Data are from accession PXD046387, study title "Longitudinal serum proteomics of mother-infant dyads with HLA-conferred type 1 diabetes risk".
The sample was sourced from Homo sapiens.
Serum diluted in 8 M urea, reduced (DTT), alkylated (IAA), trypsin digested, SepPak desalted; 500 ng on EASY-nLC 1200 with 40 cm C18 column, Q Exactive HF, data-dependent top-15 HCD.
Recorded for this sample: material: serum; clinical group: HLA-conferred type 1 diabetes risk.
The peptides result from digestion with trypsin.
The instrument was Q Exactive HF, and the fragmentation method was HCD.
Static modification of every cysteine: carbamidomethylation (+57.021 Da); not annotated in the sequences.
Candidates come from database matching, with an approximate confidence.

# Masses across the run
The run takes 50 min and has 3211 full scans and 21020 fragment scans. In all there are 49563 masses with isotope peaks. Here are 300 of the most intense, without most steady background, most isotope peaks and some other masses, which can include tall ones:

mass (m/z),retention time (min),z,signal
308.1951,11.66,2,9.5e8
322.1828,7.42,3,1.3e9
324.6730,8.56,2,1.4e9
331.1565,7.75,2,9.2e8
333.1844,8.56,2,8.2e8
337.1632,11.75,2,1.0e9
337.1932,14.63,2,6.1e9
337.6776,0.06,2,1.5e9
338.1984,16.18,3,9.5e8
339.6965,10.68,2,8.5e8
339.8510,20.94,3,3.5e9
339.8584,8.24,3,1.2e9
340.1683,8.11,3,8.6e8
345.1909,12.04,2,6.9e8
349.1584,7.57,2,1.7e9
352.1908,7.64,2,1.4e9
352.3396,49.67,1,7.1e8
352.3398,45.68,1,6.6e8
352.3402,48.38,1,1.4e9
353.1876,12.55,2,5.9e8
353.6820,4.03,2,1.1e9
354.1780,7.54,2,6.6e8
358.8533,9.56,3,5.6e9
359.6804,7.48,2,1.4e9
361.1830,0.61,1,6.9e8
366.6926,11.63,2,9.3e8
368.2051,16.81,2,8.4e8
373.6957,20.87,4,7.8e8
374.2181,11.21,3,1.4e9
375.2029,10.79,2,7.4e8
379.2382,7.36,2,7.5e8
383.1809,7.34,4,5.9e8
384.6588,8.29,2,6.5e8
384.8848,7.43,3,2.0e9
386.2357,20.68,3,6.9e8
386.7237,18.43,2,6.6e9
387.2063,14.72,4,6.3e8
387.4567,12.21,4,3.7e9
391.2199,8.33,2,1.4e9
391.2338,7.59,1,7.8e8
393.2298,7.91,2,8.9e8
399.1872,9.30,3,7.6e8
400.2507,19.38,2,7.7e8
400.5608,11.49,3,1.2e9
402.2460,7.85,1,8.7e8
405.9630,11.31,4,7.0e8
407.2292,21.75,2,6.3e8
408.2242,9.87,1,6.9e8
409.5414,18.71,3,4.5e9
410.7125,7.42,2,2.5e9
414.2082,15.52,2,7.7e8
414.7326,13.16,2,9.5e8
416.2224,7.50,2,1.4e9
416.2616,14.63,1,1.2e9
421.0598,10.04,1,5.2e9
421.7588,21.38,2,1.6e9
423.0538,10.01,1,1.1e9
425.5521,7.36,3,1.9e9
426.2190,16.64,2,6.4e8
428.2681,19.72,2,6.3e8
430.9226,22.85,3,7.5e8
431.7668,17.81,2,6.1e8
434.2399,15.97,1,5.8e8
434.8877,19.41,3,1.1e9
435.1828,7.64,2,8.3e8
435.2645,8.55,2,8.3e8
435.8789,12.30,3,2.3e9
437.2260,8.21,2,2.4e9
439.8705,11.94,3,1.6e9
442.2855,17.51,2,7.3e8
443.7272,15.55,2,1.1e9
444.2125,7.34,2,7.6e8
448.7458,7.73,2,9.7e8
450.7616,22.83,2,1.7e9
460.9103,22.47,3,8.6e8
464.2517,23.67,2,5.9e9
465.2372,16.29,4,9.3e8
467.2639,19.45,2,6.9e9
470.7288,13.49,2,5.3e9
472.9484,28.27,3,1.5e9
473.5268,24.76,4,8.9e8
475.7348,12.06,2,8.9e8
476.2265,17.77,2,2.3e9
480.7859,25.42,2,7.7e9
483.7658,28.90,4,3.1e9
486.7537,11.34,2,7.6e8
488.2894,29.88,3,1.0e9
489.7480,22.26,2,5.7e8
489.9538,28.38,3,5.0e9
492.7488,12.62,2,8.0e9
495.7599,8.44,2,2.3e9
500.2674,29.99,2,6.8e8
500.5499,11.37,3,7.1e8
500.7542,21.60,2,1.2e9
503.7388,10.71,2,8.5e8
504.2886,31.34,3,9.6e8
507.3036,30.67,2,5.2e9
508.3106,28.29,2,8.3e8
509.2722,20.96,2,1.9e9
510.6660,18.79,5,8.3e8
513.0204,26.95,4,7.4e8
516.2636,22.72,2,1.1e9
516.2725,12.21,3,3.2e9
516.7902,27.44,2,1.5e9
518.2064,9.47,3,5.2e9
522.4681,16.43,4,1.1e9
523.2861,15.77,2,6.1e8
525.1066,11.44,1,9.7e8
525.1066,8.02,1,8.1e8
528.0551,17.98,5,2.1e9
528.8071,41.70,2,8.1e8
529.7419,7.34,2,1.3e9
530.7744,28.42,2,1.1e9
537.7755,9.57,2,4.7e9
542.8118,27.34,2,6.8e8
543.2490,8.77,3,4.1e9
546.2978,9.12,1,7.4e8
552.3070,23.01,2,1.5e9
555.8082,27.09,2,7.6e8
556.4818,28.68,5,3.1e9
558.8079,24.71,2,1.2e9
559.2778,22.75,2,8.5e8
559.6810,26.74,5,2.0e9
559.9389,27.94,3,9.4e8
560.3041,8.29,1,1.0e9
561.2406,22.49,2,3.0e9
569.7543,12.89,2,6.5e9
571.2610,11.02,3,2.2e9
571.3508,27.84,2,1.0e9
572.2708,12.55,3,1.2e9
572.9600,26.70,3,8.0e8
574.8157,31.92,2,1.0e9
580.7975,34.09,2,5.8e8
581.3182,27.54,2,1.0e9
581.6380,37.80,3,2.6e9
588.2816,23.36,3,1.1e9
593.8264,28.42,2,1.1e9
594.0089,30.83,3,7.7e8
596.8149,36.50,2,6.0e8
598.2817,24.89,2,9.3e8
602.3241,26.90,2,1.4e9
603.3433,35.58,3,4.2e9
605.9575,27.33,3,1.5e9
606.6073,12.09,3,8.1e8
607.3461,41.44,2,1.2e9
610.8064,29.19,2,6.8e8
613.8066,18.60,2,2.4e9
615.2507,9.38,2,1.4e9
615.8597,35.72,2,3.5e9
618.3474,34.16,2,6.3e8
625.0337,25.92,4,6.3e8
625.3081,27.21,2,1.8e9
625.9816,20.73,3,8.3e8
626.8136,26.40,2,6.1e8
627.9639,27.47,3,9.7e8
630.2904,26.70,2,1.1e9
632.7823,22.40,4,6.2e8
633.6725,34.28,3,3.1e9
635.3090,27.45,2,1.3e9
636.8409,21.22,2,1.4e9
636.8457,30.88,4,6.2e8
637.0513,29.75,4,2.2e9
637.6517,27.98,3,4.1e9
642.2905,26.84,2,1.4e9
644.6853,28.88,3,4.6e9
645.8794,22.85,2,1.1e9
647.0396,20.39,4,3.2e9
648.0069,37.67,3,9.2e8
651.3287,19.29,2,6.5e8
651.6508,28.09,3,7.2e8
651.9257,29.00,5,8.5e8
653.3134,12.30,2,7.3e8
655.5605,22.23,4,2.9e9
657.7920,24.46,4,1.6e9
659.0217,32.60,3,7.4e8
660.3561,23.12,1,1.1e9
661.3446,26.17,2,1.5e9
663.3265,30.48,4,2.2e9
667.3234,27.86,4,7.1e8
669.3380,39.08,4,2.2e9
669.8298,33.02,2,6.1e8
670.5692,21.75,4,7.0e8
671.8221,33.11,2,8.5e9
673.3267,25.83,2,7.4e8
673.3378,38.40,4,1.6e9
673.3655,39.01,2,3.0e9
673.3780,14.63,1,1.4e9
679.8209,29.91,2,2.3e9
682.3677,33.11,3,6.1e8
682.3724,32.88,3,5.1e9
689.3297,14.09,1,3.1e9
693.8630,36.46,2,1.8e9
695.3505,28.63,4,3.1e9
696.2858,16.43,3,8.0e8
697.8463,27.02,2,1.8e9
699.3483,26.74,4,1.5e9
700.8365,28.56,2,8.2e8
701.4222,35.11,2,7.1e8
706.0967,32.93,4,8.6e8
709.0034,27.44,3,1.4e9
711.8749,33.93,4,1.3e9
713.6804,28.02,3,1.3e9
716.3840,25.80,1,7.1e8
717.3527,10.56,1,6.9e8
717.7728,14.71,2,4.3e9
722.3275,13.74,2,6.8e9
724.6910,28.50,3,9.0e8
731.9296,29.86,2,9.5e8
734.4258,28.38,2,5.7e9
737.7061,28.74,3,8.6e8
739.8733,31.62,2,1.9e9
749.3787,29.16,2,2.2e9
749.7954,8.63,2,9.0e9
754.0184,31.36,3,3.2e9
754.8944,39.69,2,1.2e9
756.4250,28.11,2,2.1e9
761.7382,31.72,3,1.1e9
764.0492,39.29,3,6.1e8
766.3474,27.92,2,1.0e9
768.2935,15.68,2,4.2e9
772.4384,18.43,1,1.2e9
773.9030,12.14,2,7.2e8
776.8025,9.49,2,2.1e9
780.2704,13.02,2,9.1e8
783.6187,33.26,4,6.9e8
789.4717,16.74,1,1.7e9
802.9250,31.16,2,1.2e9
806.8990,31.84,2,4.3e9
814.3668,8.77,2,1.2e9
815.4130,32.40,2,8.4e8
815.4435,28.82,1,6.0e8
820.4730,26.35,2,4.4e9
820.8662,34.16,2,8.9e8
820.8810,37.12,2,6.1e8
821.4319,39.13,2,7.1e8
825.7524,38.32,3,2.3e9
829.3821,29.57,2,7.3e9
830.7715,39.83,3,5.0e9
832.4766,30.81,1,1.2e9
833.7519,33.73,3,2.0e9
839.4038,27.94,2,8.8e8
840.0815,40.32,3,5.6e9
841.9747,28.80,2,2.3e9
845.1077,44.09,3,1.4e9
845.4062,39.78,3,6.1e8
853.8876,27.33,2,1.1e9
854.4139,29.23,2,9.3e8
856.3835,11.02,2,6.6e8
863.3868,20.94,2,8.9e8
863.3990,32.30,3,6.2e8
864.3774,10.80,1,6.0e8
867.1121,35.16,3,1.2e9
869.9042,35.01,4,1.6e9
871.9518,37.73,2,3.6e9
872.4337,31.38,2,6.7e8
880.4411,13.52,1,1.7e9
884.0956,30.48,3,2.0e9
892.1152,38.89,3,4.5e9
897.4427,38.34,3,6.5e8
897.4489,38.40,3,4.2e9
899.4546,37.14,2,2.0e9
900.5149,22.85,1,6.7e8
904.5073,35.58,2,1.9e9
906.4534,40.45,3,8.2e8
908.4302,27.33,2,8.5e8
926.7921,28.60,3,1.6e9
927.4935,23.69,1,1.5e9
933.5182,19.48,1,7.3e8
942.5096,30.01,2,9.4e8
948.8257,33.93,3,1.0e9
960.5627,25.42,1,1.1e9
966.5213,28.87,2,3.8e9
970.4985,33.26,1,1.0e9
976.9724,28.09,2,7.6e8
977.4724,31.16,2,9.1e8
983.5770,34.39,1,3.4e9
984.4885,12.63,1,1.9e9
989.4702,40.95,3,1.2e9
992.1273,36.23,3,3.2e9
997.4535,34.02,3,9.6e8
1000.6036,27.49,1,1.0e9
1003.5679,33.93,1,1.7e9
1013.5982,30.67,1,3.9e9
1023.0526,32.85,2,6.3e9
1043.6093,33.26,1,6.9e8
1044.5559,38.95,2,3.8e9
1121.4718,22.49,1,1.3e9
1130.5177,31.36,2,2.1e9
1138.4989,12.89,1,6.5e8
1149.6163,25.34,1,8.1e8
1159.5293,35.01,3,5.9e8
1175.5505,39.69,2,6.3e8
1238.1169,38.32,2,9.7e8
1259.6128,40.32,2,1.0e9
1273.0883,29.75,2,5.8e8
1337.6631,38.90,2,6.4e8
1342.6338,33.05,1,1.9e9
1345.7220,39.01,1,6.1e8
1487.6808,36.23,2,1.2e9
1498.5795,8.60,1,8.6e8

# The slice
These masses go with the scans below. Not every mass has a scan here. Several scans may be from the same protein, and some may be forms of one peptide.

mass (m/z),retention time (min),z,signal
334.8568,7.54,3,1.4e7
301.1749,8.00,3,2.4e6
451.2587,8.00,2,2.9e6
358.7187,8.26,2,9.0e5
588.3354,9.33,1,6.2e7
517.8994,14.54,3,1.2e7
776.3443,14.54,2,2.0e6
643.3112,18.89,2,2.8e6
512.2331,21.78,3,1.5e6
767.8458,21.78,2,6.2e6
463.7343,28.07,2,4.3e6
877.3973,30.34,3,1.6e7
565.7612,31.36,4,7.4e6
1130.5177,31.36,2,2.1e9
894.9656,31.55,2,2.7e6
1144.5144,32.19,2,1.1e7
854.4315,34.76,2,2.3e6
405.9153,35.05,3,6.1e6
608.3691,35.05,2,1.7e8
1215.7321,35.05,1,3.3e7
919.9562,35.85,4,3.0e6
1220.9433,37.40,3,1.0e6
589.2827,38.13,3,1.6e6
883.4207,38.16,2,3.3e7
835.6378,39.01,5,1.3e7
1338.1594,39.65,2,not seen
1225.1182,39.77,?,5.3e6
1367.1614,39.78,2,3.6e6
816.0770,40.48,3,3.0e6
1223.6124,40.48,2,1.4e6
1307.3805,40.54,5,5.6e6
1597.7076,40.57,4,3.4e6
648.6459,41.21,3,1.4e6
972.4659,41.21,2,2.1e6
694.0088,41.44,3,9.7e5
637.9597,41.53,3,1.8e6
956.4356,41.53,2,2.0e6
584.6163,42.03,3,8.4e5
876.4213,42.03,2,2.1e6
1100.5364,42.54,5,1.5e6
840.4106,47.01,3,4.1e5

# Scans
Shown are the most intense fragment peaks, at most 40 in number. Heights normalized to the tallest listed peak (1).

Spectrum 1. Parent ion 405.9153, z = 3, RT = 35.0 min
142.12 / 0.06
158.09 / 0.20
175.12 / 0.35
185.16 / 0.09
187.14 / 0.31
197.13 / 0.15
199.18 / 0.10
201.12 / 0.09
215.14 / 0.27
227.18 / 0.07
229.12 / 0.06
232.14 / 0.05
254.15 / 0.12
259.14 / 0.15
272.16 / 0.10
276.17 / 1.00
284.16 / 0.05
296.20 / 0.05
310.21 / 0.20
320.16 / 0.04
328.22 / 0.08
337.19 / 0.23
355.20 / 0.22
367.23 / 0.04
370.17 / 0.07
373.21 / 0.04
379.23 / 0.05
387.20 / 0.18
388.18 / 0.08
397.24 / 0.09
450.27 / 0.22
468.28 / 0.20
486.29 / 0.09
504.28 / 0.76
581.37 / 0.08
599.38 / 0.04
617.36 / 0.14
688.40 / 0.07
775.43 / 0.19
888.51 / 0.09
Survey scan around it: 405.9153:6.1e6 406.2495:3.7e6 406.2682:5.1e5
Best hit: ITLLSALVETR (99%)
Annotated peaks: y1-NH3+ 158.09, y1+ 175.12, a2+ 187.14, b2-H2O+ 197.13, LL-CO internal 199.18, LS internal 201.12, b2+ 215.14, LL internal 227.18, VE internal 229.12, LSA-H2O internal 254.15, y2-NH3+ 259.14, LSA internal 272.16, y2+ 276.17, b3-H2O+ 310.21, b3+ 328.22, y3-H2O+ 387.20, y3-NH3+ 388.18, y4+ 504.28, b6-H2O+ 581.37, b6+ 599.38, y5+ 617.36, y6+ 688.40, y7+ 775.43, y8+ 888.51

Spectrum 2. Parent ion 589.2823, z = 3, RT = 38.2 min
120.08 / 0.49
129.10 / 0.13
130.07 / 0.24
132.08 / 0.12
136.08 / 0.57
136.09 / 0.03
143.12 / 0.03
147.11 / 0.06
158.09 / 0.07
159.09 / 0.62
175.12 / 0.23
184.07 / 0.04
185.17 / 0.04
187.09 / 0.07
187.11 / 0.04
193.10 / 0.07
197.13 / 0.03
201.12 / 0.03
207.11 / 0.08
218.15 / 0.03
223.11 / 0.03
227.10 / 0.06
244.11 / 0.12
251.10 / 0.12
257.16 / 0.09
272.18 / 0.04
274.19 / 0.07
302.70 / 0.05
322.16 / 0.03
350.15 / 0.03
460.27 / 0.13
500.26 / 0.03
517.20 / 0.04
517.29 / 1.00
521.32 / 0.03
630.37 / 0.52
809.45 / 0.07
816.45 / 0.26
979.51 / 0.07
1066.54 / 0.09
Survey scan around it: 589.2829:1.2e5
Best hit: GSGYSFTSYWIGWVR (99%)
Annotated peaks: immonium F 120.08, immonium Y 136.08, y1-NH3+ 158.09, immonium W 159.09, y1+ 175.12, b3-H2O+ 184.07, YS-CO internal 223.11, GW internal 244.11, YS internal 251.10, y2-NH3+ 257.16, y2+ 274.19, YW-CO internal 322.16, YW internal 350.15, y3+ 460.27, y4-NH3+ 500.26, y4+ 517.29, y5+ 630.37, y6+ 816.45, y7+ 979.51, y8+ 1066.54

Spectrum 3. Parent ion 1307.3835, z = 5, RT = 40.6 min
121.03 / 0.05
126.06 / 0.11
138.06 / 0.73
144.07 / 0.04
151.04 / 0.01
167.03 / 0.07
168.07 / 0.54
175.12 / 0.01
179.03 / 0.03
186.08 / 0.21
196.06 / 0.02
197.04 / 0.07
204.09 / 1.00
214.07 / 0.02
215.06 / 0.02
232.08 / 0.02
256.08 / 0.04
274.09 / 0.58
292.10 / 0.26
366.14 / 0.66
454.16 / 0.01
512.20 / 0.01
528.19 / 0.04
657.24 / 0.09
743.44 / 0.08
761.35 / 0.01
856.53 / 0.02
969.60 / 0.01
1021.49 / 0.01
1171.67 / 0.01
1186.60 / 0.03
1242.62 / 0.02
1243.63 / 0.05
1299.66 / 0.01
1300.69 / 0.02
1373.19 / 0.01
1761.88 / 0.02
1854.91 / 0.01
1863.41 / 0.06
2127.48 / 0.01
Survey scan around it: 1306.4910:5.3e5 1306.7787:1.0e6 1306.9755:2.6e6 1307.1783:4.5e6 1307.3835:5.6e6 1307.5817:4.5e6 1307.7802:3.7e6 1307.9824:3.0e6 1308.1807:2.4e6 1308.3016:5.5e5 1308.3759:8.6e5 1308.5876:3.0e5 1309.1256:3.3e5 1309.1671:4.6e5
Best hit: YTGNASALFILPDQDKMEEVEAMLLPETLKR, glycosylated (about 3010 Da of glycan, composition uncertain) (90%)
Annotated peaks: HexNAc fragment 138.06, HexNAc fragment 144.07, HexNAc-2H2O 168.07, y1+ 175.12, HexNAc-H2O 186.08, HexNAc 204.09, HexHexNAc 366.14, HexHexNAcFuc 512.20, Hex2HexNAc 528.19, y6+ 743.44, b8-NH3+ 761.35, y7+ 856.53, y8+ 969.60, b10-NH3+ 1021.49, y10+ 1171.67, y20++ 1186.60, Y1+++ 1242.62, y22++ 1299.66, y23++ 1373.19, Y0++ 1761.88, Y1++ 1863.41

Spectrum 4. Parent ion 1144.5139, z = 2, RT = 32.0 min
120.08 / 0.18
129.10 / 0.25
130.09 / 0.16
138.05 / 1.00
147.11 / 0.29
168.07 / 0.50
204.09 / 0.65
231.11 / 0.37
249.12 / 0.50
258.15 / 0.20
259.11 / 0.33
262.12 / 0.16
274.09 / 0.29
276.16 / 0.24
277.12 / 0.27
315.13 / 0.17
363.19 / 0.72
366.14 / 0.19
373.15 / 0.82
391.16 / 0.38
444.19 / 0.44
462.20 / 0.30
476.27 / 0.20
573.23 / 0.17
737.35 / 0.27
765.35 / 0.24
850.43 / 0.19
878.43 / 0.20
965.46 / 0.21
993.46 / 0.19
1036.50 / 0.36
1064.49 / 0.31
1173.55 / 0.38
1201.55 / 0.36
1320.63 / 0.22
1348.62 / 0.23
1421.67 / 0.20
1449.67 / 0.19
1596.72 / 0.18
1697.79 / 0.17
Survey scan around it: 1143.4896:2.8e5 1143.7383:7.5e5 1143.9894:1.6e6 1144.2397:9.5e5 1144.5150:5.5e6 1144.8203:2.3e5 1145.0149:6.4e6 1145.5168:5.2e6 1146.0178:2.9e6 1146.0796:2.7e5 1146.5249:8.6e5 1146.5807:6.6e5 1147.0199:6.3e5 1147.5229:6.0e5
Best hit: EFNAETFT[Formyl]FHADICTLSEK (45%); else EFNAETFTFHADICT[Formyl]LSEK (35%)
Annotated peaks for the leading candidate: immonium F 120.08, y1-H2O+ 129.10, y1-NH3+ 130.09, y1+ 147.11, a2+ 249.12, y2-H2O+ 258.15, b2-H2O+ 259.11, FN internal 262.12, y2+ 276.16, b2+ 277.12, NAE internal 315.13, y3+ 363.19, b3-H2O+ 373.15, b3+ 391.16, b4-H2O+ 444.19, b4+ 462.20, y4+ 476.27, b5-H2O+ 573.23, y6+ 737.35, y7+ 850.43, y8+ 965.46, y9+ 1036.50, y10+ 1173.55, y11+ 1320.63, y12+ 1449.67, y13+ 1596.72, y14+ 1697.79

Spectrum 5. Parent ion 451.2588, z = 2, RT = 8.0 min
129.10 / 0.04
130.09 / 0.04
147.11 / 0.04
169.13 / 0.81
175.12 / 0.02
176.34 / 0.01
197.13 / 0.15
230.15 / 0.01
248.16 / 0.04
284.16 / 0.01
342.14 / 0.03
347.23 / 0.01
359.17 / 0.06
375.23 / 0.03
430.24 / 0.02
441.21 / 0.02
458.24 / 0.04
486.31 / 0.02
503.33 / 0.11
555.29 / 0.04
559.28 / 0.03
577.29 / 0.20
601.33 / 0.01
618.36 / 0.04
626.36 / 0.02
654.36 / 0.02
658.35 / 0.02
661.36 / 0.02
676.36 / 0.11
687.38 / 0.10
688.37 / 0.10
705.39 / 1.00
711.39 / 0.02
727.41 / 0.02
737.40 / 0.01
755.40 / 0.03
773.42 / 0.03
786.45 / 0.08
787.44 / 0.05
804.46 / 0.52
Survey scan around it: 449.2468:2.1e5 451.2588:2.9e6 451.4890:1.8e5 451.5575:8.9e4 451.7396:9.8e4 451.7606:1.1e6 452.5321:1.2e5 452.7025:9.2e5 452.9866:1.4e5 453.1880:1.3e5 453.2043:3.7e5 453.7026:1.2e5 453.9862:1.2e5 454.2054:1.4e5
Best hit: PVSDRVTK (99%)
Annotated peaks: y1-H2O+ 129.10, y1-NH3+ 130.09, y1+ 147.11, a2+ 169.13, b2+ 197.13, y2-H2O+ 230.15, y2+ 248.16, b3+ 284.16, y3+ 347.23, SDR internal 359.17, VSDR internal 458.24, y4-NH3+ 486.31, y4+ 503.33, b5+ 555.29, y5-NH3+ 601.33, y5+ 618.36, a6+ 626.36, b6+ 654.36, y6-H2O+ 687.38, y6-NH3+ 688.37, y6+ 705.39, a7+ 727.41, b7-H2O+ 737.40, b7+ 755.40, y7-H2O+ 786.45, y7-NH3+ 787.44, y7+ 804.46

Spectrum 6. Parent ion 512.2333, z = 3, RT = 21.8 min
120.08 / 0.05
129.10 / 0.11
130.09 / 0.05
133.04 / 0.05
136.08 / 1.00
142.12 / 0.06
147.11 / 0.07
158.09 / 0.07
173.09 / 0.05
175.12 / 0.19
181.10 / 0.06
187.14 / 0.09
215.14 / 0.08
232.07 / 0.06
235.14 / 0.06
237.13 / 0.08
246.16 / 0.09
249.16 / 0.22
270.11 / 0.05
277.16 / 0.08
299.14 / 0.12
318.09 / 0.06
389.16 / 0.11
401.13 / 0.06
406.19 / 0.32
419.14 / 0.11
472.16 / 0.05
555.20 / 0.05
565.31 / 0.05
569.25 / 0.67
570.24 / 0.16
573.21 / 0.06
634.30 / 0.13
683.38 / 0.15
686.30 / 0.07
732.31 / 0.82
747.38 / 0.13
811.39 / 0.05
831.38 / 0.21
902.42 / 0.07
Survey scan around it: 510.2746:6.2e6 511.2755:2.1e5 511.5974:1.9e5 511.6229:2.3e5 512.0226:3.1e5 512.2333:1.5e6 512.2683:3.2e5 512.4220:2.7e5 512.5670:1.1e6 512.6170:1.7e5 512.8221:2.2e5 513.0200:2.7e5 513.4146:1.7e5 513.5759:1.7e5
Best hit: LTSEDSAVYYCAR (99%)
Annotated peaks: immonium C(cam) 133.04, immonium Y 136.08, y1-NH3+ 158.09, y1+ 175.12, a2+ 187.14, b2+ 215.14, CA internal 232.07, y2+ 246.16, y3-NH3+ 389.16, y3+ 406.19, SEDS internal 419.14, y4+ 569.25, b7-H2O+ 686.30, y5+ 732.31, y6+ 831.38, y7+ 902.42

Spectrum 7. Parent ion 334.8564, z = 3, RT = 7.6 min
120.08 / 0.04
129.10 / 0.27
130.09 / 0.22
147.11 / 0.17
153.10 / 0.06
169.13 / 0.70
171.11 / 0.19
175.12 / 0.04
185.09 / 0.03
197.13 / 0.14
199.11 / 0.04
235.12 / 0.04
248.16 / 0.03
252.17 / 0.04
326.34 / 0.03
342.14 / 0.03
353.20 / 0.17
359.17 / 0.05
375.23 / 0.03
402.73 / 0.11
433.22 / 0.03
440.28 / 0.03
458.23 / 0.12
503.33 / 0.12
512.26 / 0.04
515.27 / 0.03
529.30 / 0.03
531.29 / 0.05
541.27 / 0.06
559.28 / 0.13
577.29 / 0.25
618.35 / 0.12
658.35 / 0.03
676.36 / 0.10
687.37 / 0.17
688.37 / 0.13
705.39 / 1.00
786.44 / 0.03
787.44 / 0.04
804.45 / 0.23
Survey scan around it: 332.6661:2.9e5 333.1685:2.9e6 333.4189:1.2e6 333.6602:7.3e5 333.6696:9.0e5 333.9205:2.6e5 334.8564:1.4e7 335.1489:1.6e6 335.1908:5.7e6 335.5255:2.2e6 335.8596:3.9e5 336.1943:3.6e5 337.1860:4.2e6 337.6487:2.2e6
Relative to scan 5, this peptide measures about 101.04 Da heavier. Recurring here: scan 5's y1+, y2+, y4+, y5+, y6+ and y7+.
Best hit: TPVSDRVTK (99%)
Annotated peaks: y1-H2O+ 129.10, y1-NH3+ 130.09, y1+ 147.11, PV-CO internal 169.13, a2+ 171.11, PV internal 197.13, b2+ 199.11, y2+ 248.16, y4++ 252.17, y6++ 353.20, SDR internal 359.17, y7++ 402.73, VSDR internal 458.23, y4+ 503.33, y5+ 618.35, y6-H2O+ 687.37, y6-NH3+ 688.37, y6+ 705.39, y7-H2O+ 786.44, y7-NH3+ 787.44, y7+ 804.45

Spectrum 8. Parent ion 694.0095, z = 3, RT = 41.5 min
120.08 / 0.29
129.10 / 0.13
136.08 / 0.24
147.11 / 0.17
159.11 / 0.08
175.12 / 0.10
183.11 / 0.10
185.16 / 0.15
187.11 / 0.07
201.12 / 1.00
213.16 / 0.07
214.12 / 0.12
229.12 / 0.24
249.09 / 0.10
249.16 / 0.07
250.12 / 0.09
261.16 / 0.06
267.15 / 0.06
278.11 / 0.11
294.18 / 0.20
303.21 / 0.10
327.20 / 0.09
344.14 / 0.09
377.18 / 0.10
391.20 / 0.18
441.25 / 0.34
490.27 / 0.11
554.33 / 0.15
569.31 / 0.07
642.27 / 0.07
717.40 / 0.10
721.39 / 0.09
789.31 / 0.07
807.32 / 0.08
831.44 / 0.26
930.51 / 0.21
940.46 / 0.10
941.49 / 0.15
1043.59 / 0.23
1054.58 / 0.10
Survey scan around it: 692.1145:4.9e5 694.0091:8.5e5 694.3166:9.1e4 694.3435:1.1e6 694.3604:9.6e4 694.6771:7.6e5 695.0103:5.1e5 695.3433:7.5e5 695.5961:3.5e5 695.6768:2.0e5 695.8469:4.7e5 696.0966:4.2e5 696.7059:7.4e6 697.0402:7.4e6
Best hit: DLDSQTM[Oxidation]MVLVNYIFFK (98%)
Annotated peaks: immonium F 120.08, y1-H2O+ 129.10, immonium Y 136.08, y1+ 147.11, VL-CO internal 185.16, a2+ 201.12, VL internal 213.16, VN internal 214.12, b2+ 229.12, TM[Oxidation] internal 249.09, NY-CO internal 250.12, IF internal 261.16, NY internal 278.11, y2+ 294.18, LVN internal 327.20, b3+ 344.14, VNY internal 377.18, NYI internal 391.20, y3+ 441.25, LVNY internal 490.27, y4+ 554.33, b6-H2O+ 642.27, y5+ 717.40, b7-H2O+ 789.31, b7+ 807.32, y6+ 831.44, y7+ 930.51, y8+ 1043.59

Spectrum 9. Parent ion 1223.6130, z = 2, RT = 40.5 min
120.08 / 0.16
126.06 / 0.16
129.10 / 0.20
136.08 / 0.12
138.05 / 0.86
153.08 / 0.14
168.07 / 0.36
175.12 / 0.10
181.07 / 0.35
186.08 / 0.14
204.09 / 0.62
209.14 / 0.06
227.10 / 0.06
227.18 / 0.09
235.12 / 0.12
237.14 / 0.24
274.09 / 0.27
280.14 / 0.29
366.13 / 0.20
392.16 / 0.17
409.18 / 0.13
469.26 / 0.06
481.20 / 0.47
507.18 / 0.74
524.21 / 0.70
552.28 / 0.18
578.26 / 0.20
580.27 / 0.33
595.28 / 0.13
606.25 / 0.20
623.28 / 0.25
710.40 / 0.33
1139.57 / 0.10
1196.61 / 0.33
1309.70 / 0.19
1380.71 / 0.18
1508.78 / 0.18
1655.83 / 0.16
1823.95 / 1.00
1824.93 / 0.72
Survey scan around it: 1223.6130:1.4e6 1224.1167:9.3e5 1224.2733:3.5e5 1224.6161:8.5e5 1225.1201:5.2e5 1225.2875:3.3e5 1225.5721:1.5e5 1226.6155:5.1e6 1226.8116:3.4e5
Best hit: [Carbamyl]-HVEDVPAFQALGSLNDLQFFR (90%)
Annotated peaks: immonium F 120.08, a1+ 153.08, y1+ 175.12, b1+ 181.07, b2+ 280.14, b3+ 409.18, y3+ 469.26, b4+ 524.21, a5+ 595.28, b5+ 623.28, y5+ 710.40, y9+ 1139.57, y10+ 1196.61, y11+ 1309.70, y12+ 1380.71, y13+ 1508.78, y16+ 1823.95

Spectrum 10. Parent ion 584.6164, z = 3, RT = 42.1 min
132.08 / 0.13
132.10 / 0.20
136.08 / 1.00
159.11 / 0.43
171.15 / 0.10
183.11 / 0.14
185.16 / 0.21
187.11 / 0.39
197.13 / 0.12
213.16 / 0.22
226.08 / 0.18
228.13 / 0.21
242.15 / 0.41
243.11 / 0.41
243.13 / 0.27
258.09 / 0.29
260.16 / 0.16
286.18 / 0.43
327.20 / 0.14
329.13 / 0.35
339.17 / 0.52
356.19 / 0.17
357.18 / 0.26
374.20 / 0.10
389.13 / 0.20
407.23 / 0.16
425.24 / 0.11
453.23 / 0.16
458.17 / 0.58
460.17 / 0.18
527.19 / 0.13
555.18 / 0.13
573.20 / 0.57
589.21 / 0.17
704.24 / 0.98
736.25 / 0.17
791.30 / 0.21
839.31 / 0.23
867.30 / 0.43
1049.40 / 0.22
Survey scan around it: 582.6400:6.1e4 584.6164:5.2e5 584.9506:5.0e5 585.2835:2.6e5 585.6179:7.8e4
Best hit: MPCAEDYLSVVLNQL (99%)
Annotated peaks: y1+ 132.10, immonium Y 136.08, y2-H2O+ 242.15, y2-NH3+ 243.13, y2+ 260.16, SVV internal 286.18, VLN internal 327.20, PCA internal 329.13, y3-H2O+ 356.19, y3-NH3+ 357.18, y3+ 374.20, b3+ 389.13, PCAE internal 458.17, b4+ 460.17, PCAED internal 573.20, b5+ 589.21, b6+ 704.24, a7+ 839.31, b7+ 867.30, b9-H2O+ 1049.40

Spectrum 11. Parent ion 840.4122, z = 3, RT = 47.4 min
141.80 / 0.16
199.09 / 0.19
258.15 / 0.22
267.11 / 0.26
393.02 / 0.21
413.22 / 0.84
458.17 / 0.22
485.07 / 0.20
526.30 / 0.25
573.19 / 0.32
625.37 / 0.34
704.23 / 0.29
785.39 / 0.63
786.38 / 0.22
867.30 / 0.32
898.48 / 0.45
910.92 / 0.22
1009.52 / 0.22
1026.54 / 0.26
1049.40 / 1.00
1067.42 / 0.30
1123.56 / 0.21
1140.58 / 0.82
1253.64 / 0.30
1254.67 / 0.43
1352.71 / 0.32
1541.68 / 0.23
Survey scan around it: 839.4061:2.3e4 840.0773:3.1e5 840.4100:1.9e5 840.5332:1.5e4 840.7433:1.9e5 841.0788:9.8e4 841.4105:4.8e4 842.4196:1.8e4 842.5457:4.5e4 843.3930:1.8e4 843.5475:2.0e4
Best hit: unassigned
Seems to contain ions of: MPCAEDYLSVVLNQLCVLHEK, 3+, precursor 840.08. Ions: y3+ 413.22, y4+ 526.30, y5+ 625.37, y6+ 785.39, b7+ 867.30, y7+ 898.48, y8+ 1026.54, b9+ 1067.42, y9+ 1140.58

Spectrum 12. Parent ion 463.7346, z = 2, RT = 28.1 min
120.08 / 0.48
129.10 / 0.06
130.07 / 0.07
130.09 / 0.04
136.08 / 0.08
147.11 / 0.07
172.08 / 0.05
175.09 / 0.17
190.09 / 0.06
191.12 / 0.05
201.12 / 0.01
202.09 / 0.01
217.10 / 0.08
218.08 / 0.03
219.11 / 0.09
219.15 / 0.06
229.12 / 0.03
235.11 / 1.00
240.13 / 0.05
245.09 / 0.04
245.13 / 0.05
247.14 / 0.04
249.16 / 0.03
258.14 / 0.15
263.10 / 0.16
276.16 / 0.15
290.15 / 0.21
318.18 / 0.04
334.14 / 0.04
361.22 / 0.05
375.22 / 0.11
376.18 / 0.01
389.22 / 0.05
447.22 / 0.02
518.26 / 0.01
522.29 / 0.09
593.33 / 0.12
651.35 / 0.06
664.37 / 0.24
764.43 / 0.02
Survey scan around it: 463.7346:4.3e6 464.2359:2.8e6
Best hit: DFAAFVEK (99%)
Annotated peaks: immonium F 120.08, y1-H2O+ 129.10, y1-NH3+ 130.09, y1+ 147.11, FA-CO internal 191.12, VE-CO internal 201.12, FA internal 219.11, FV-CO internal 219.15, VE internal 229.12, a2+ 235.11, b2-H2O+ 245.09, FV internal 247.14, y2-H2O+ 258.14, b2+ 263.10, y2+ 276.16, FAA internal 290.15, AFV internal 318.18, b3+ 334.14, y3+ 375.22, AAFV internal 389.22, AFVE internal 447.22, y4+ 522.29, y5+ 593.33, y6+ 664.37

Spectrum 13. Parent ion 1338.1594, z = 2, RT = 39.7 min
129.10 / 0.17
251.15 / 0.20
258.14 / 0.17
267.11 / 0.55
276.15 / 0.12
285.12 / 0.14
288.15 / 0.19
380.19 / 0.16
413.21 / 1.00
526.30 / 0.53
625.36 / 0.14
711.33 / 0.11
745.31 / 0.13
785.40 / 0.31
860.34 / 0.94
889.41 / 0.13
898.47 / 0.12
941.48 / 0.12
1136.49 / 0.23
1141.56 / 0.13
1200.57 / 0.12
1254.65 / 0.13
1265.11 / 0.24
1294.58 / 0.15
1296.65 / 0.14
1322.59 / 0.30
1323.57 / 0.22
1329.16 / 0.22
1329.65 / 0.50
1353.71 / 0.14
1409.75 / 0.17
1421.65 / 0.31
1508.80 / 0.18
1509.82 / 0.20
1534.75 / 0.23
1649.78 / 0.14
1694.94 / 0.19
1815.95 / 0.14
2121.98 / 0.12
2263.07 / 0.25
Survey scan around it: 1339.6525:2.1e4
Best hit: RMPCAEDYLSVVLN[Deamidated]QLCVLHEK (90%); else RMPCAEDYLSVVLNQ[Deamidated]LCVLHEK (10%)
Annotated peaks for the leading candidate: y1-H2O+ 129.10, LH internal 251.15, y2-H2O+ 258.14, HE internal 267.11, y2+ 276.15, b2+ 288.15, LHE internal 380.19, y3+ 413.21, y4+ 526.30, y5+ 625.36, b12++ 711.33, b6+ 745.31, y6+ 785.40, b7+ 860.34, b15++ 889.41, y7+ 898.47, b9+ 1136.49, y9+ 1141.56, b20++ 1200.57, y10+ 1254.65, b21++ 1265.11, b11+ 1322.59, p-H2O++ 1329.16, p-NH3++ 1329.65, y11+ 1353.71, b12+ 1421.65, b13+ 1534.75, b14+ 1649.78, y15+ 1815.95, b19+ 2263.07

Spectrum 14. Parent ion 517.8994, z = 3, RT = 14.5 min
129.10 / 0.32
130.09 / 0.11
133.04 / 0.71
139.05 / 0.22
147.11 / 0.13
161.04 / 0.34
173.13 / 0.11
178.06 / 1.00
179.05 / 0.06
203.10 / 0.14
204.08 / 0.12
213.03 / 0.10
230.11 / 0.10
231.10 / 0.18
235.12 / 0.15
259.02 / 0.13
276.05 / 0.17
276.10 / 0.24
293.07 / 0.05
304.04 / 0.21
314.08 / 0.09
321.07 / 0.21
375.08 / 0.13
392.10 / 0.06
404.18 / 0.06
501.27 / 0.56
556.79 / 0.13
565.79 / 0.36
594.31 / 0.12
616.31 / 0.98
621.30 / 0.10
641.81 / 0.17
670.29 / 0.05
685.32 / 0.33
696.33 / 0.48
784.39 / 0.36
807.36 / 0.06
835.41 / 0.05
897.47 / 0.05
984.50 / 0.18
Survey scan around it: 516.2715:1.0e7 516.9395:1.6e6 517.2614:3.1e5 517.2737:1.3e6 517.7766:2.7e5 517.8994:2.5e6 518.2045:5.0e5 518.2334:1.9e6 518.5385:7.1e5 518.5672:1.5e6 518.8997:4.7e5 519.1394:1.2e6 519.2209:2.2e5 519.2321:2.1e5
Best hit: CCTESLVNRRPC (99%)
Annotated peaks: a1+ 133.04, y1-H2O+ 161.04, y1+ 179.05, TE-CO internal 203.10, TE internal 231.10, y2+ 276.10, a2+ 293.07, b2+ 321.07, y8++ 501.27, y9-H2O++ 556.79, y9++ 565.79, y10++ 616.31, y5-NH3+ 685.32, y11++ 696.33, y6-NH3+ 784.39, y7-NH3+ 897.47, y8-NH3+ 984.50

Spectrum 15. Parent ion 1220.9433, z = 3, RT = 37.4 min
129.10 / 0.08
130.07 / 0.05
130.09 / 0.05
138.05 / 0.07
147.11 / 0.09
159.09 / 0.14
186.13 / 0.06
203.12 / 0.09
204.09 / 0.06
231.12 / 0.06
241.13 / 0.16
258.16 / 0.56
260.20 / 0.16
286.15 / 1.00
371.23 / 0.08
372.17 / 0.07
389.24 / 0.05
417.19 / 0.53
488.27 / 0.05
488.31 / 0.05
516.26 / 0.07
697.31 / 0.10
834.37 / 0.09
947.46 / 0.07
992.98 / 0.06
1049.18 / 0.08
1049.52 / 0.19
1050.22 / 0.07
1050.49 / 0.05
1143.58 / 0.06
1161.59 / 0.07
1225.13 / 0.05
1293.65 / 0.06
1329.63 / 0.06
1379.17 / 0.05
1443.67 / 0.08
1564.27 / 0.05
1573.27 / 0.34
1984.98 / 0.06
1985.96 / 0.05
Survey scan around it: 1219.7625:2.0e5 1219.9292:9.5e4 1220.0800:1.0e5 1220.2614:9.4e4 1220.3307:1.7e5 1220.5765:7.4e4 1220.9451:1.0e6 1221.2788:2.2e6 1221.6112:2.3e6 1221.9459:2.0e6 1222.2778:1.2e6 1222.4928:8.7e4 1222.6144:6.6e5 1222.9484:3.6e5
Best hit: WVMVPMMSLHHLTIPYFRDEELSCTVVELK (90%)
Annotated peaks: y1-H2O+ 129.10, y1-NH3+ 130.09, y1+ 147.11, immonium W 159.09, VM-CO internal 203.12, VM internal 231.12, a2+ 258.16, y2+ 260.20, b2+ 286.15, y3-H2O+ 371.23, EEL internal 372.17, y3+ 389.24, b3+ 417.19, a4+ 488.27, y4+ 488.31, b4+ 516.26, PMMSLH internal 697.31, y16++ 992.98, y17++ 1049.52, y20++ 1225.13, y21++ 1293.65, y26-H2O++ 1564.27, y26++ 1573.27, y16+ 1984.98

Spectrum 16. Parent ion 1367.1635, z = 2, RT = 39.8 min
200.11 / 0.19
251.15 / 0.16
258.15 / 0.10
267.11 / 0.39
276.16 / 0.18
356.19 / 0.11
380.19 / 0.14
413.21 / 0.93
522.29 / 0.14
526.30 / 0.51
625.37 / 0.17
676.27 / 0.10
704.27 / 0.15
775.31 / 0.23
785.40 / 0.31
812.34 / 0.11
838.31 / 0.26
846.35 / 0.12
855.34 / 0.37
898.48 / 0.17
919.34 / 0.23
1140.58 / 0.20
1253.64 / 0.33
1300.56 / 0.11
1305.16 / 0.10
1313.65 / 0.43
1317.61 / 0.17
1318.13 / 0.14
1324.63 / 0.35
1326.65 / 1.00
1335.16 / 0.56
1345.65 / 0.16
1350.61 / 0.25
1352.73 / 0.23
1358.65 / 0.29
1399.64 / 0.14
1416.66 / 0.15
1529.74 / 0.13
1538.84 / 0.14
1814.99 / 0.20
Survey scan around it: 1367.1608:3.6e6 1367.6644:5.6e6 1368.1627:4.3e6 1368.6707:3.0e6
Against scan 13, this peptide measures about 58.01 Da heavier. Recurring here: scan 13's y2+, y3+, y4+, y5+, y6+ and y7+.
Best hit: [Carbamyl]-RM[Oxidation]PCAEDYLSVVLNQLCVLHEK (80%); else [Carbamyl]-RMP[Oxidation]CAEDYLSVVLNQLCVLHEK (10%)
Annotated peaks for the leading candidate: b1+ 200.11, y2-H2O+ 258.15, y2+ 276.16, LNQ internal 356.19, LHE internal 380.19, y3+ 413.21, y4+ 526.30, y5+ 625.37, y6+ 785.40, b7-CH4SO+ 855.34, y7+ 898.48, b7+ 919.34, y9+ 1140.58, p-CH4SO++ 1335.16, y11+ 1352.73, p-NH3++ 1358.65, b12-CH4SO+ 1416.66, b13-CH4SO+ 1529.74, y13+ 1538.84, y15+ 1814.99

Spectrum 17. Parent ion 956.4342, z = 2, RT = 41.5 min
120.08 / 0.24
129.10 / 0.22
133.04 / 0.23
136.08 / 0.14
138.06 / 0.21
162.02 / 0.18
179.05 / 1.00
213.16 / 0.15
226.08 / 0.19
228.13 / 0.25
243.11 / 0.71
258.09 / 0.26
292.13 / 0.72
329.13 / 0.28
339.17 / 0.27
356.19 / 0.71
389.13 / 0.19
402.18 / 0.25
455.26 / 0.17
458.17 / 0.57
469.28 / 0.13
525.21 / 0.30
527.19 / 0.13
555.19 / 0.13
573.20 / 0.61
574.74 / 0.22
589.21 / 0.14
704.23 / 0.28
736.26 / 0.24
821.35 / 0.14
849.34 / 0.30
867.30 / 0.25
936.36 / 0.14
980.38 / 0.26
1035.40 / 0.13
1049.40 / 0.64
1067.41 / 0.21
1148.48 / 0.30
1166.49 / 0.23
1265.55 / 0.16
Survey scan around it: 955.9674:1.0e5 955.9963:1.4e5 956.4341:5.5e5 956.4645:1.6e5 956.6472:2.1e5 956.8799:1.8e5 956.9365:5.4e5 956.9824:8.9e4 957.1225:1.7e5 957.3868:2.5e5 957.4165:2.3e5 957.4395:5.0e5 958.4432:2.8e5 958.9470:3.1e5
Compared with scan 10, the neutral mass is about 160.03 Da heavier. The peaks in common include that scan's b3+, b5+, b6+ and b7+. Moved by the same mass: that scan's y1+ to 292.13 (y2+ here).
Best hit: MPCAEDYLSVVLNQLC (99%)
Annotated peaks: immonium C(cam) 133.04, immonium Y 136.08, y1+ 179.05, y2+ 292.13, PCA internal 329.13, LNQ internal 356.19, b3+ 389.13, y3-H2O+ 402.18, VLNQ internal 455.26, PCAE internal 458.17, LNQL internal 469.28, PCAED internal 573.20, b5+ 589.21, b6+ 704.23, PCAEDY internal 736.26, b7+ 867.30, b8+ 980.38, b9-H2O+ 1049.40, b9+ 1067.41, b10-H2O+ 1148.48, b10+ 1166.49, b11+ 1265.55

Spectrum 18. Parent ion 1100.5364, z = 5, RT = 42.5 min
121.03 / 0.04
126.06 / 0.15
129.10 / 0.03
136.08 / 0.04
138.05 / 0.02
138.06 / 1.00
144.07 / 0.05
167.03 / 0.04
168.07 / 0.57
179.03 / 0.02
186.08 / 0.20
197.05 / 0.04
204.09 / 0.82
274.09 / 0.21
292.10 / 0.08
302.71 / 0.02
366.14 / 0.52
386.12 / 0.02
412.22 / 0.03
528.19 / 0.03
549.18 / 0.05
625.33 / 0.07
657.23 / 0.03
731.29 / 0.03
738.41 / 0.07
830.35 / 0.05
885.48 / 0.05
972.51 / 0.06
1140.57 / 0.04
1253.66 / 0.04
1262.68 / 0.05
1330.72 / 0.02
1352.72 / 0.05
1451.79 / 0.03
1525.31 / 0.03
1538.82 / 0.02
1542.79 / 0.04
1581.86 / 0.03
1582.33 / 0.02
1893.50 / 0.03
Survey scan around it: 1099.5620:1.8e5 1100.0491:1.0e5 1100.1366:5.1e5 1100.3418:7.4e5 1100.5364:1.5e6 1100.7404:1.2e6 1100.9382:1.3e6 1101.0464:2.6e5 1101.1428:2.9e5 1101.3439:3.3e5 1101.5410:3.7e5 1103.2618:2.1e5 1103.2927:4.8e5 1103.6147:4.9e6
Best hit: unidentified

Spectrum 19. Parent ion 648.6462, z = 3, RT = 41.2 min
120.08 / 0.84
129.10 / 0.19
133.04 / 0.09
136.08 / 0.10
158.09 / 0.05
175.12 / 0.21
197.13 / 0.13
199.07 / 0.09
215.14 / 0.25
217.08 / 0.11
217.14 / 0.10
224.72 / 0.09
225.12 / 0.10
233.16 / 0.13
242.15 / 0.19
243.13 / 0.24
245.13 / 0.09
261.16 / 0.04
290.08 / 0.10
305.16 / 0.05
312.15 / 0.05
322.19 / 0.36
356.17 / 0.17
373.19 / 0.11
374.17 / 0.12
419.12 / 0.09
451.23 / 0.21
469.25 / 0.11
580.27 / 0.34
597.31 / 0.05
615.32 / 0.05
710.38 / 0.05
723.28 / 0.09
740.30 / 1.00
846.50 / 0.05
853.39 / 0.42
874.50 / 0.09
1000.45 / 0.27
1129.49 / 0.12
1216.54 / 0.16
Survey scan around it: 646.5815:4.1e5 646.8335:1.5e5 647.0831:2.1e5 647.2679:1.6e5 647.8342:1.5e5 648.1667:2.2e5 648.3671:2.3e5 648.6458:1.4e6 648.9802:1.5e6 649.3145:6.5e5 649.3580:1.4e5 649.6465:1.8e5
Best hit: ELMLQLSEFLCEEFR (99%)
Annotated peaks: immonium F 120.08, immonium C(cam) 133.04, y1-NH3+ 158.09, y1+ 175.12, SE-H2O internal 199.07, a2+ 215.14, SE internal 217.08, LM-CO internal 217.14, b2-H2O+ 225.12, FL-CO internal 233.16, LQ internal 242.15, b2+ 243.13, LM internal 245.13, FL internal 261.16, CE internal 290.08, y2-NH3+ 305.16, y2+ 322.19, b3-H2O+ 356.17, MLQ internal 373.19, b3+ 374.17, CEE internal 419.12, y3+ 451.23, b4-H2O+ 469.25, y4+ 580.27, b5-H2O+ 597.31, b5+ 615.32, b6-H2O+ 710.38, y5-NH3+ 723.28, y5+ 740.30, y6+ 853.39, y7+ 1000.45, y8+ 1129.49, y9+ 1216.54

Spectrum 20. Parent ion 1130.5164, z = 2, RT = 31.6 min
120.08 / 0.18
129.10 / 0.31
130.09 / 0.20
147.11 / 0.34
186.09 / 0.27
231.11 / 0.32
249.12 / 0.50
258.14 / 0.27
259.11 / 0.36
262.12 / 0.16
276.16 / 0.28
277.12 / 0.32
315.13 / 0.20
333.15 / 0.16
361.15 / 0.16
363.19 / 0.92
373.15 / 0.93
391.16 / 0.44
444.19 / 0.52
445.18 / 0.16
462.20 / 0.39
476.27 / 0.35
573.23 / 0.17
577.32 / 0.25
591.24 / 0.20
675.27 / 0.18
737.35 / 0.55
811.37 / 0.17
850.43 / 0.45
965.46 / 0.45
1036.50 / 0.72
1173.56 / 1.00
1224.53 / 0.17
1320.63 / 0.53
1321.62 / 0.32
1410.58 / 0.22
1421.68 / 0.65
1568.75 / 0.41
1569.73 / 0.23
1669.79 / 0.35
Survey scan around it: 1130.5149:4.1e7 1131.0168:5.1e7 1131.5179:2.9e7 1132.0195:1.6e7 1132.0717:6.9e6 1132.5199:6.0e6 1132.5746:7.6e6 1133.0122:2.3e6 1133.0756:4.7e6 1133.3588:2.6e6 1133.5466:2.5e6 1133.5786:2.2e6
Best hit: EFNAETFTFHADICTLSEK (99%)
Annotated peaks: immonium F 120.08, y1-H2O+ 129.10, y1-NH3+ 130.09, y1+ 147.11, NA internal 186.09, a2+ 249.12, y2-H2O+ 258.14, b2-H2O+ 259.11, FN internal 262.12, y2+ 276.16, b2+ 277.12, NAE internal 315.13, FNA internal 333.15, y3+ 363.19, b3-H2O+ 373.15, b3+ 391.16, b4-H2O+ 444.19, b4+ 462.20, y4+ 476.27, b5-H2O+ 573.23, y5+ 577.32, b5+ 591.24, b6-NH3+ 675.27, y6+ 737.35, y7+ 850.43, y8+ 965.46, y9+ 1036.50, y10+ 1173.56, b10+ 1224.53, y11+ 1320.63, b12+ 1410.58, y12+ 1421.68, y13+ 1568.75, y14+ 1669.79

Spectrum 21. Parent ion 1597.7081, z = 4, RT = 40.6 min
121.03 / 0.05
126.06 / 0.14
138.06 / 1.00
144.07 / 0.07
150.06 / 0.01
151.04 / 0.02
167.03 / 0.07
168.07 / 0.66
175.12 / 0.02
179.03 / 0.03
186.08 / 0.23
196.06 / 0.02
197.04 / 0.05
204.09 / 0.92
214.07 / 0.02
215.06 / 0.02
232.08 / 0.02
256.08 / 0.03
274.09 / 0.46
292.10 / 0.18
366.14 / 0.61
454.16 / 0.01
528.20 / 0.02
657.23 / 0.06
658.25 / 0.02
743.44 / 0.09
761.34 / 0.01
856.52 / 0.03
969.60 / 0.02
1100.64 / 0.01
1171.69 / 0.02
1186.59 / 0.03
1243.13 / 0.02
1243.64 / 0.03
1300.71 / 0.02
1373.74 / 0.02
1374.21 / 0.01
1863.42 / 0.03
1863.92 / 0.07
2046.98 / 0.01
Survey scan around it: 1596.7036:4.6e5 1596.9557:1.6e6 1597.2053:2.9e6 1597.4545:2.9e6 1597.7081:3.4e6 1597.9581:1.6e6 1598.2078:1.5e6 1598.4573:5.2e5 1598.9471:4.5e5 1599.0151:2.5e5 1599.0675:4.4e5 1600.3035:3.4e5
Best hit: none found

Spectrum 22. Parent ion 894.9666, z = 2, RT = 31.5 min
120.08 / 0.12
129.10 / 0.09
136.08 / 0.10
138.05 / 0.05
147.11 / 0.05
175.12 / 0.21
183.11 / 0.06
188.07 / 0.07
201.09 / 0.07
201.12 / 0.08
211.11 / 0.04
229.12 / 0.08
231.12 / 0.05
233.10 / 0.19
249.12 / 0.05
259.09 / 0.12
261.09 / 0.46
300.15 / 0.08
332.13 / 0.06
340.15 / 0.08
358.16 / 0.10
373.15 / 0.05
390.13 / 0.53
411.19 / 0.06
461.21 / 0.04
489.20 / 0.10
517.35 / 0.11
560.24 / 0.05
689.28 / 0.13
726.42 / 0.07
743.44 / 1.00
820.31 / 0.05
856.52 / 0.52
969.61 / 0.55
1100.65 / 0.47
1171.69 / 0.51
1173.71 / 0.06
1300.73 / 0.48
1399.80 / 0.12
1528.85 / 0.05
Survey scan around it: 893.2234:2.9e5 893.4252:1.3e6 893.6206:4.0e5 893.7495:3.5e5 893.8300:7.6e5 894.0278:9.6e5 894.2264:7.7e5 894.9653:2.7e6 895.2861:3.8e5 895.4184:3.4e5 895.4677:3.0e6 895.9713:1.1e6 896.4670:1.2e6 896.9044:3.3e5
Best hit: MEEVEAMLLPETLKR (99%)
Annotated peaks: y1+ 175.12, EA internal 201.09, EV-CO internal 201.12, EV-H2O internal 211.11, EV internal 229.12, a2+ 233.10, EE internal 259.09, b2+ 261.09, VEA internal 300.15, EAM internal 332.13, EEV-H2O internal 340.15, EEV internal 358.16, b3+ 390.13, b4+ 489.20, y4+ 517.35, b6+ 689.28, y6-NH3+ 726.42, y6+ 743.44, b7+ 820.31, y7+ 856.52, y8+ 969.61, y9+ 1100.65, y10+ 1171.69, y11+ 1300.73, y12+ 1399.80, y13+ 1528.85

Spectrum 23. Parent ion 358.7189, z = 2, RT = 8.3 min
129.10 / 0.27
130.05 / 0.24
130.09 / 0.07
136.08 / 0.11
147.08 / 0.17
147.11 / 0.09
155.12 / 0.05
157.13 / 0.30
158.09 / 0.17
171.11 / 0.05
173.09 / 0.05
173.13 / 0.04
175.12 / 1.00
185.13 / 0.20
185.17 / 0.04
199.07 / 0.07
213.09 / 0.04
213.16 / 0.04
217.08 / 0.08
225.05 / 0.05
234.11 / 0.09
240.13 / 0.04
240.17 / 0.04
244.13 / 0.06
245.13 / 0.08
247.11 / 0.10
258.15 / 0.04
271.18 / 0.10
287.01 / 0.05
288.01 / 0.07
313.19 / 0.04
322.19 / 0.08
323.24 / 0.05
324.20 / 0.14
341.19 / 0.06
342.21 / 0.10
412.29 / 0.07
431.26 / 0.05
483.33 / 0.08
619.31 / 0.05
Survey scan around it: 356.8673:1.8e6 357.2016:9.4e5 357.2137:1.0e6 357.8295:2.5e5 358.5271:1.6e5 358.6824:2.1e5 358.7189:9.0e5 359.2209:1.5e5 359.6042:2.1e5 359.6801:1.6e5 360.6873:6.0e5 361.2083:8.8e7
Best hit: KLVAASQ (90%)
Annotated peaks: y1-NH3+ 130.05, y1+ 147.08, y2-NH3+ 217.08, y2+ 234.11, b3-H2O+ 323.24, b4+ 412.29, b5+ 483.33

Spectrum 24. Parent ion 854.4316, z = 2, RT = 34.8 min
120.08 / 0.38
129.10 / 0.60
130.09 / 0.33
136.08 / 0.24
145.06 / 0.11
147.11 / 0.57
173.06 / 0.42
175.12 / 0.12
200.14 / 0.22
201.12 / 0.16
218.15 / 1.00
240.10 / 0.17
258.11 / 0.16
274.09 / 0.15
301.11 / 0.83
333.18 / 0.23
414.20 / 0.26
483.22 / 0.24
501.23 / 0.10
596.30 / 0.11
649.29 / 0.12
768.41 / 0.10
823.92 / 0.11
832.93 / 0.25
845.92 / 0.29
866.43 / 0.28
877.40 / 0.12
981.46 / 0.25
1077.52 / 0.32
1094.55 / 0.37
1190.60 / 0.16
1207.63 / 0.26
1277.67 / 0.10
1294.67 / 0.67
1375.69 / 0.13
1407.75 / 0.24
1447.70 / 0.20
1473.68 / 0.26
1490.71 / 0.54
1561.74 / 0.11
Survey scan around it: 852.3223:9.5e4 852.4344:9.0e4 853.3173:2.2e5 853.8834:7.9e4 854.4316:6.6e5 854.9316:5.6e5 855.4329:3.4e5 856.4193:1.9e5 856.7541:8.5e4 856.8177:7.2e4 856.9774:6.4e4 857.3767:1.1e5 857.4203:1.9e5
Best hit: [Carbamyl]-EQLSLLDRFTEDAK (90%)
Annotated peaks: immonium F 120.08, y1-H2O+ 129.10, y1-NH3+ 130.09, a1+ 145.06, y1+ 147.11, b1+ 173.06, y2-H2O+ 200.14, y2-NH3+ 201.12, y2+ 218.15, b2+ 301.11, y3+ 333.18, b3+ 414.20, b4-H2O+ 483.22, b4+ 501.23, b5-H2O+ 596.30, y13++ 768.41, p-NH3++ 845.92, y7+ 866.43, y8+ 981.46, y9-NH3+ 1077.52, y9+ 1094.55, y10-NH3+ 1190.60, y10+ 1207.63, y11+ 1294.67, b11+ 1375.69, y12+ 1407.75, b12-NH3+ 1473.68, b12+ 1490.71, b13+ 1561.74

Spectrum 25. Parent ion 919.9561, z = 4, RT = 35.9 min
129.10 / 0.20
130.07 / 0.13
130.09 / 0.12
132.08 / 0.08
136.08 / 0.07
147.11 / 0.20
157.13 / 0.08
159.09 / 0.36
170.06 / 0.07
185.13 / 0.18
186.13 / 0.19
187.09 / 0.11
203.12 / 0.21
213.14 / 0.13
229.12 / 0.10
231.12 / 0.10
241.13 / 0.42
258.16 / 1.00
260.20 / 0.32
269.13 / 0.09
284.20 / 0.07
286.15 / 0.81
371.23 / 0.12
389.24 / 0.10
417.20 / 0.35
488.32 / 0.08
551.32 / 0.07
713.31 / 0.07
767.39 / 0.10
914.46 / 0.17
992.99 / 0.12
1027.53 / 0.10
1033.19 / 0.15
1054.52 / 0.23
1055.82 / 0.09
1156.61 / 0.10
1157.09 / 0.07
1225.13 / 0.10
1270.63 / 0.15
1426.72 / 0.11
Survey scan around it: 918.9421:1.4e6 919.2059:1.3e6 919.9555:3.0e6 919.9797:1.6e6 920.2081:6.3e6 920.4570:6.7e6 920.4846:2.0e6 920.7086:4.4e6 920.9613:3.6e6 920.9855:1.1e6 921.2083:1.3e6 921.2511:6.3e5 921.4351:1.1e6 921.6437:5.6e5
Best hit: WVMVPM[Oxidation]MSLHHLTIPYFRDEELSCTVVELK (45%); else WVMVPMM[Oxidation]SLHHLTIPYFRDEELSCTVVELK (45%)
Annotated peaks for the leading candidate: y1-H2O+ 129.10, y1-NH3+ 130.09, immonium Y 136.08, y1+ 147.11, immonium W 159.09, VM-CO internal 203.12, VE internal 229.12, VM internal 231.12, a2+ 258.16, y2+ 260.20, b2+ 286.15, y3-H2O+ 371.23, y3+ 389.24, b3+ 417.20, PM[Oxidation]MSLH internal 713.31, y16++ 992.99, y26+++ 1054.52, y19++ 1156.61, y20++ 1225.13

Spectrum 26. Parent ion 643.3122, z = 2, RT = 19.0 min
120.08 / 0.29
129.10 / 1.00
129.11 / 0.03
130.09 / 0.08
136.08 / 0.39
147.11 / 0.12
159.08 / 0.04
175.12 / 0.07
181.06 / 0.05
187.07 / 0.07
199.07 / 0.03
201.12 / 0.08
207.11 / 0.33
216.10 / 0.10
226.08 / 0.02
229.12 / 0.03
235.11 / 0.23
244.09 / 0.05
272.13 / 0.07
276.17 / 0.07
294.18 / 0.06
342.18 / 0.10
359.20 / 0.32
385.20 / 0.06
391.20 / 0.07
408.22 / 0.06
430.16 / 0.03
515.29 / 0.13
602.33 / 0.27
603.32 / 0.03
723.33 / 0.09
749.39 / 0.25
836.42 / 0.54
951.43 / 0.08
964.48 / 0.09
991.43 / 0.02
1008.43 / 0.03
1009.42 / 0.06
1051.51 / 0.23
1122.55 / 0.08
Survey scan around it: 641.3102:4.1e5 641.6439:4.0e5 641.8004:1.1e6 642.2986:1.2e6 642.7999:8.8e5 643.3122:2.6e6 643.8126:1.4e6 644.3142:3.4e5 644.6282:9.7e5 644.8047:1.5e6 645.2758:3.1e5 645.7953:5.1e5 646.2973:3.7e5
Best hit: YASQSFSGVPSR (99%)
Annotated peaks: immonium F 120.08, immonium R 129.11, immonium Y 136.08, AS internal 159.08, y1+ 175.12, a2+ 207.11, SQ internal 216.10, b2+ 235.11, y3-NH3+ 342.18, y3+ 359.20, FSGV internal 391.20, y5+ 515.29, y6+ 602.33, y7+ 749.39, y8+ 836.42, y9+ 964.48, y10+ 1051.51, y11+ 1122.55

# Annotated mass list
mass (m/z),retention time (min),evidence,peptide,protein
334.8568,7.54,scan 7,TPVSDRVTK,ALB
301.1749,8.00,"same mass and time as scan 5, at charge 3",PVSDRVTK,ALB
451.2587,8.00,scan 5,PVSDRVTK,ALB
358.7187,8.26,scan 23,KLVAASQ,ALB
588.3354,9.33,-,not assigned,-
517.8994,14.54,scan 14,CCTESLVNRRPC,ALB
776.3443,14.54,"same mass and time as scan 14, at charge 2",CCTESLVNRRPC,ALB
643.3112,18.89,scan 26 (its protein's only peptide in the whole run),YASQSFSGVPSR,IGKV6-21 (rests on one peptide)
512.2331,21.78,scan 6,LTSEDSAVYYCAR,-
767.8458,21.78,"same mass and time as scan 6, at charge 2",LTSEDSAVYYCAR,-
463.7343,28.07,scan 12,DFAAFVEK,ALB
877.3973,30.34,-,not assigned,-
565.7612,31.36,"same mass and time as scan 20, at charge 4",EFNAETFTFHADICTLSEK,ALB
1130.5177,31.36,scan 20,EFNAETFTFHADICTLSEK,ALB
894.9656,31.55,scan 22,MEEVEAMLLPETLKR,SERPINA3
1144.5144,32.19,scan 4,EFNAETFT[Formyl]FHADICTLSEK (only a guess),"ALB, if the peptide is right"
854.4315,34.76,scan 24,[Carbamyl]-EQLSLLDRFTEDAK,SERPINA3
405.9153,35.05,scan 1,ITLLSALVETR,SERPINA3
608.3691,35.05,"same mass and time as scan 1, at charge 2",ITLLSALVETR,SERPINA3
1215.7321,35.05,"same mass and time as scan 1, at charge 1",ITLLSALVETR,SERPINA3
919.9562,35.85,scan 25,WVMVPM[Oxidation]MSLHHLTIPYFRDEELSCTVVELK (site uncertain),SERPINA3
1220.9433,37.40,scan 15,WVMVPMMSLHHLTIPYFRDEELSCTVVELK,SERPINA3
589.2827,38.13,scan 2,GSGYSFTSYWIGWVR,IGHV5-51
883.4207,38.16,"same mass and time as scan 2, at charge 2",GSGYSFTSYWIGWVR,IGHV5-51
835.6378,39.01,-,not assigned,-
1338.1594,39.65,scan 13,RMPCAEDYLSVVLN[Deamidated]QLCVLHEK (site uncertain),ALB
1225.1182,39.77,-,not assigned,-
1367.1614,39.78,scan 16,[Carbamyl]-RM[Oxidation]PCAEDYLSVVLNQLCVLHEK (site uncertain),ALB
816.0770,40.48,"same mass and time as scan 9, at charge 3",[Carbamyl]-HVEDVPAFQALGSLNDLQFFR,AZGP1
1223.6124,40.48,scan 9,[Carbamyl]-HVEDVPAFQALGSLNDLQFFR,AZGP1
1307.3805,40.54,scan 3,"YTGNASALFILPDQDKMEEVEAMLLPETLKR with an N-glycan of about 3010 Da, composition not settled",SERPINA3
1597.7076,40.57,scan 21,not assigned,-
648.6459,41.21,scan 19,ELMLQLSEFLCEEFR,CPN1
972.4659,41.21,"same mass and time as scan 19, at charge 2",ELMLQLSEFLCEEFR,CPN1
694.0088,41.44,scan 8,DLDSQTM[Oxidation]MVLVNYIFFK,SERPINA3
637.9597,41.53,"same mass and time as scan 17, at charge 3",MPCAEDYLSVVLNQLC,ALB
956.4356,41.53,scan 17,MPCAEDYLSVVLNQLC,ALB
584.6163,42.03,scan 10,MPCAEDYLSVVLNQL,ALB
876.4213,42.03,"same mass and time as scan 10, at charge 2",MPCAEDYLSVVLNQL,ALB
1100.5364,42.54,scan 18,not assigned,-
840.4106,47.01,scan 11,not assigned,-

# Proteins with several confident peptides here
- Scans 1, 3, 8, 15, 22, 24 and 25: 6 peptides of Alpha-1-antichymotrypsin (SERPINA3, P01011). These scans cover residues 145-158, 198-214, 238-298 and 380-390 of its 423 residues.
- Scans 5, 7, 10, 12, 13, 14, 16, 17, 20 and 23: 9 peptides of Albumin (ALB, P02768). These scans cover residues 469-511, 525-543, 574-581 and 598-604 of its 609 residues. Scan 4 may belong here too.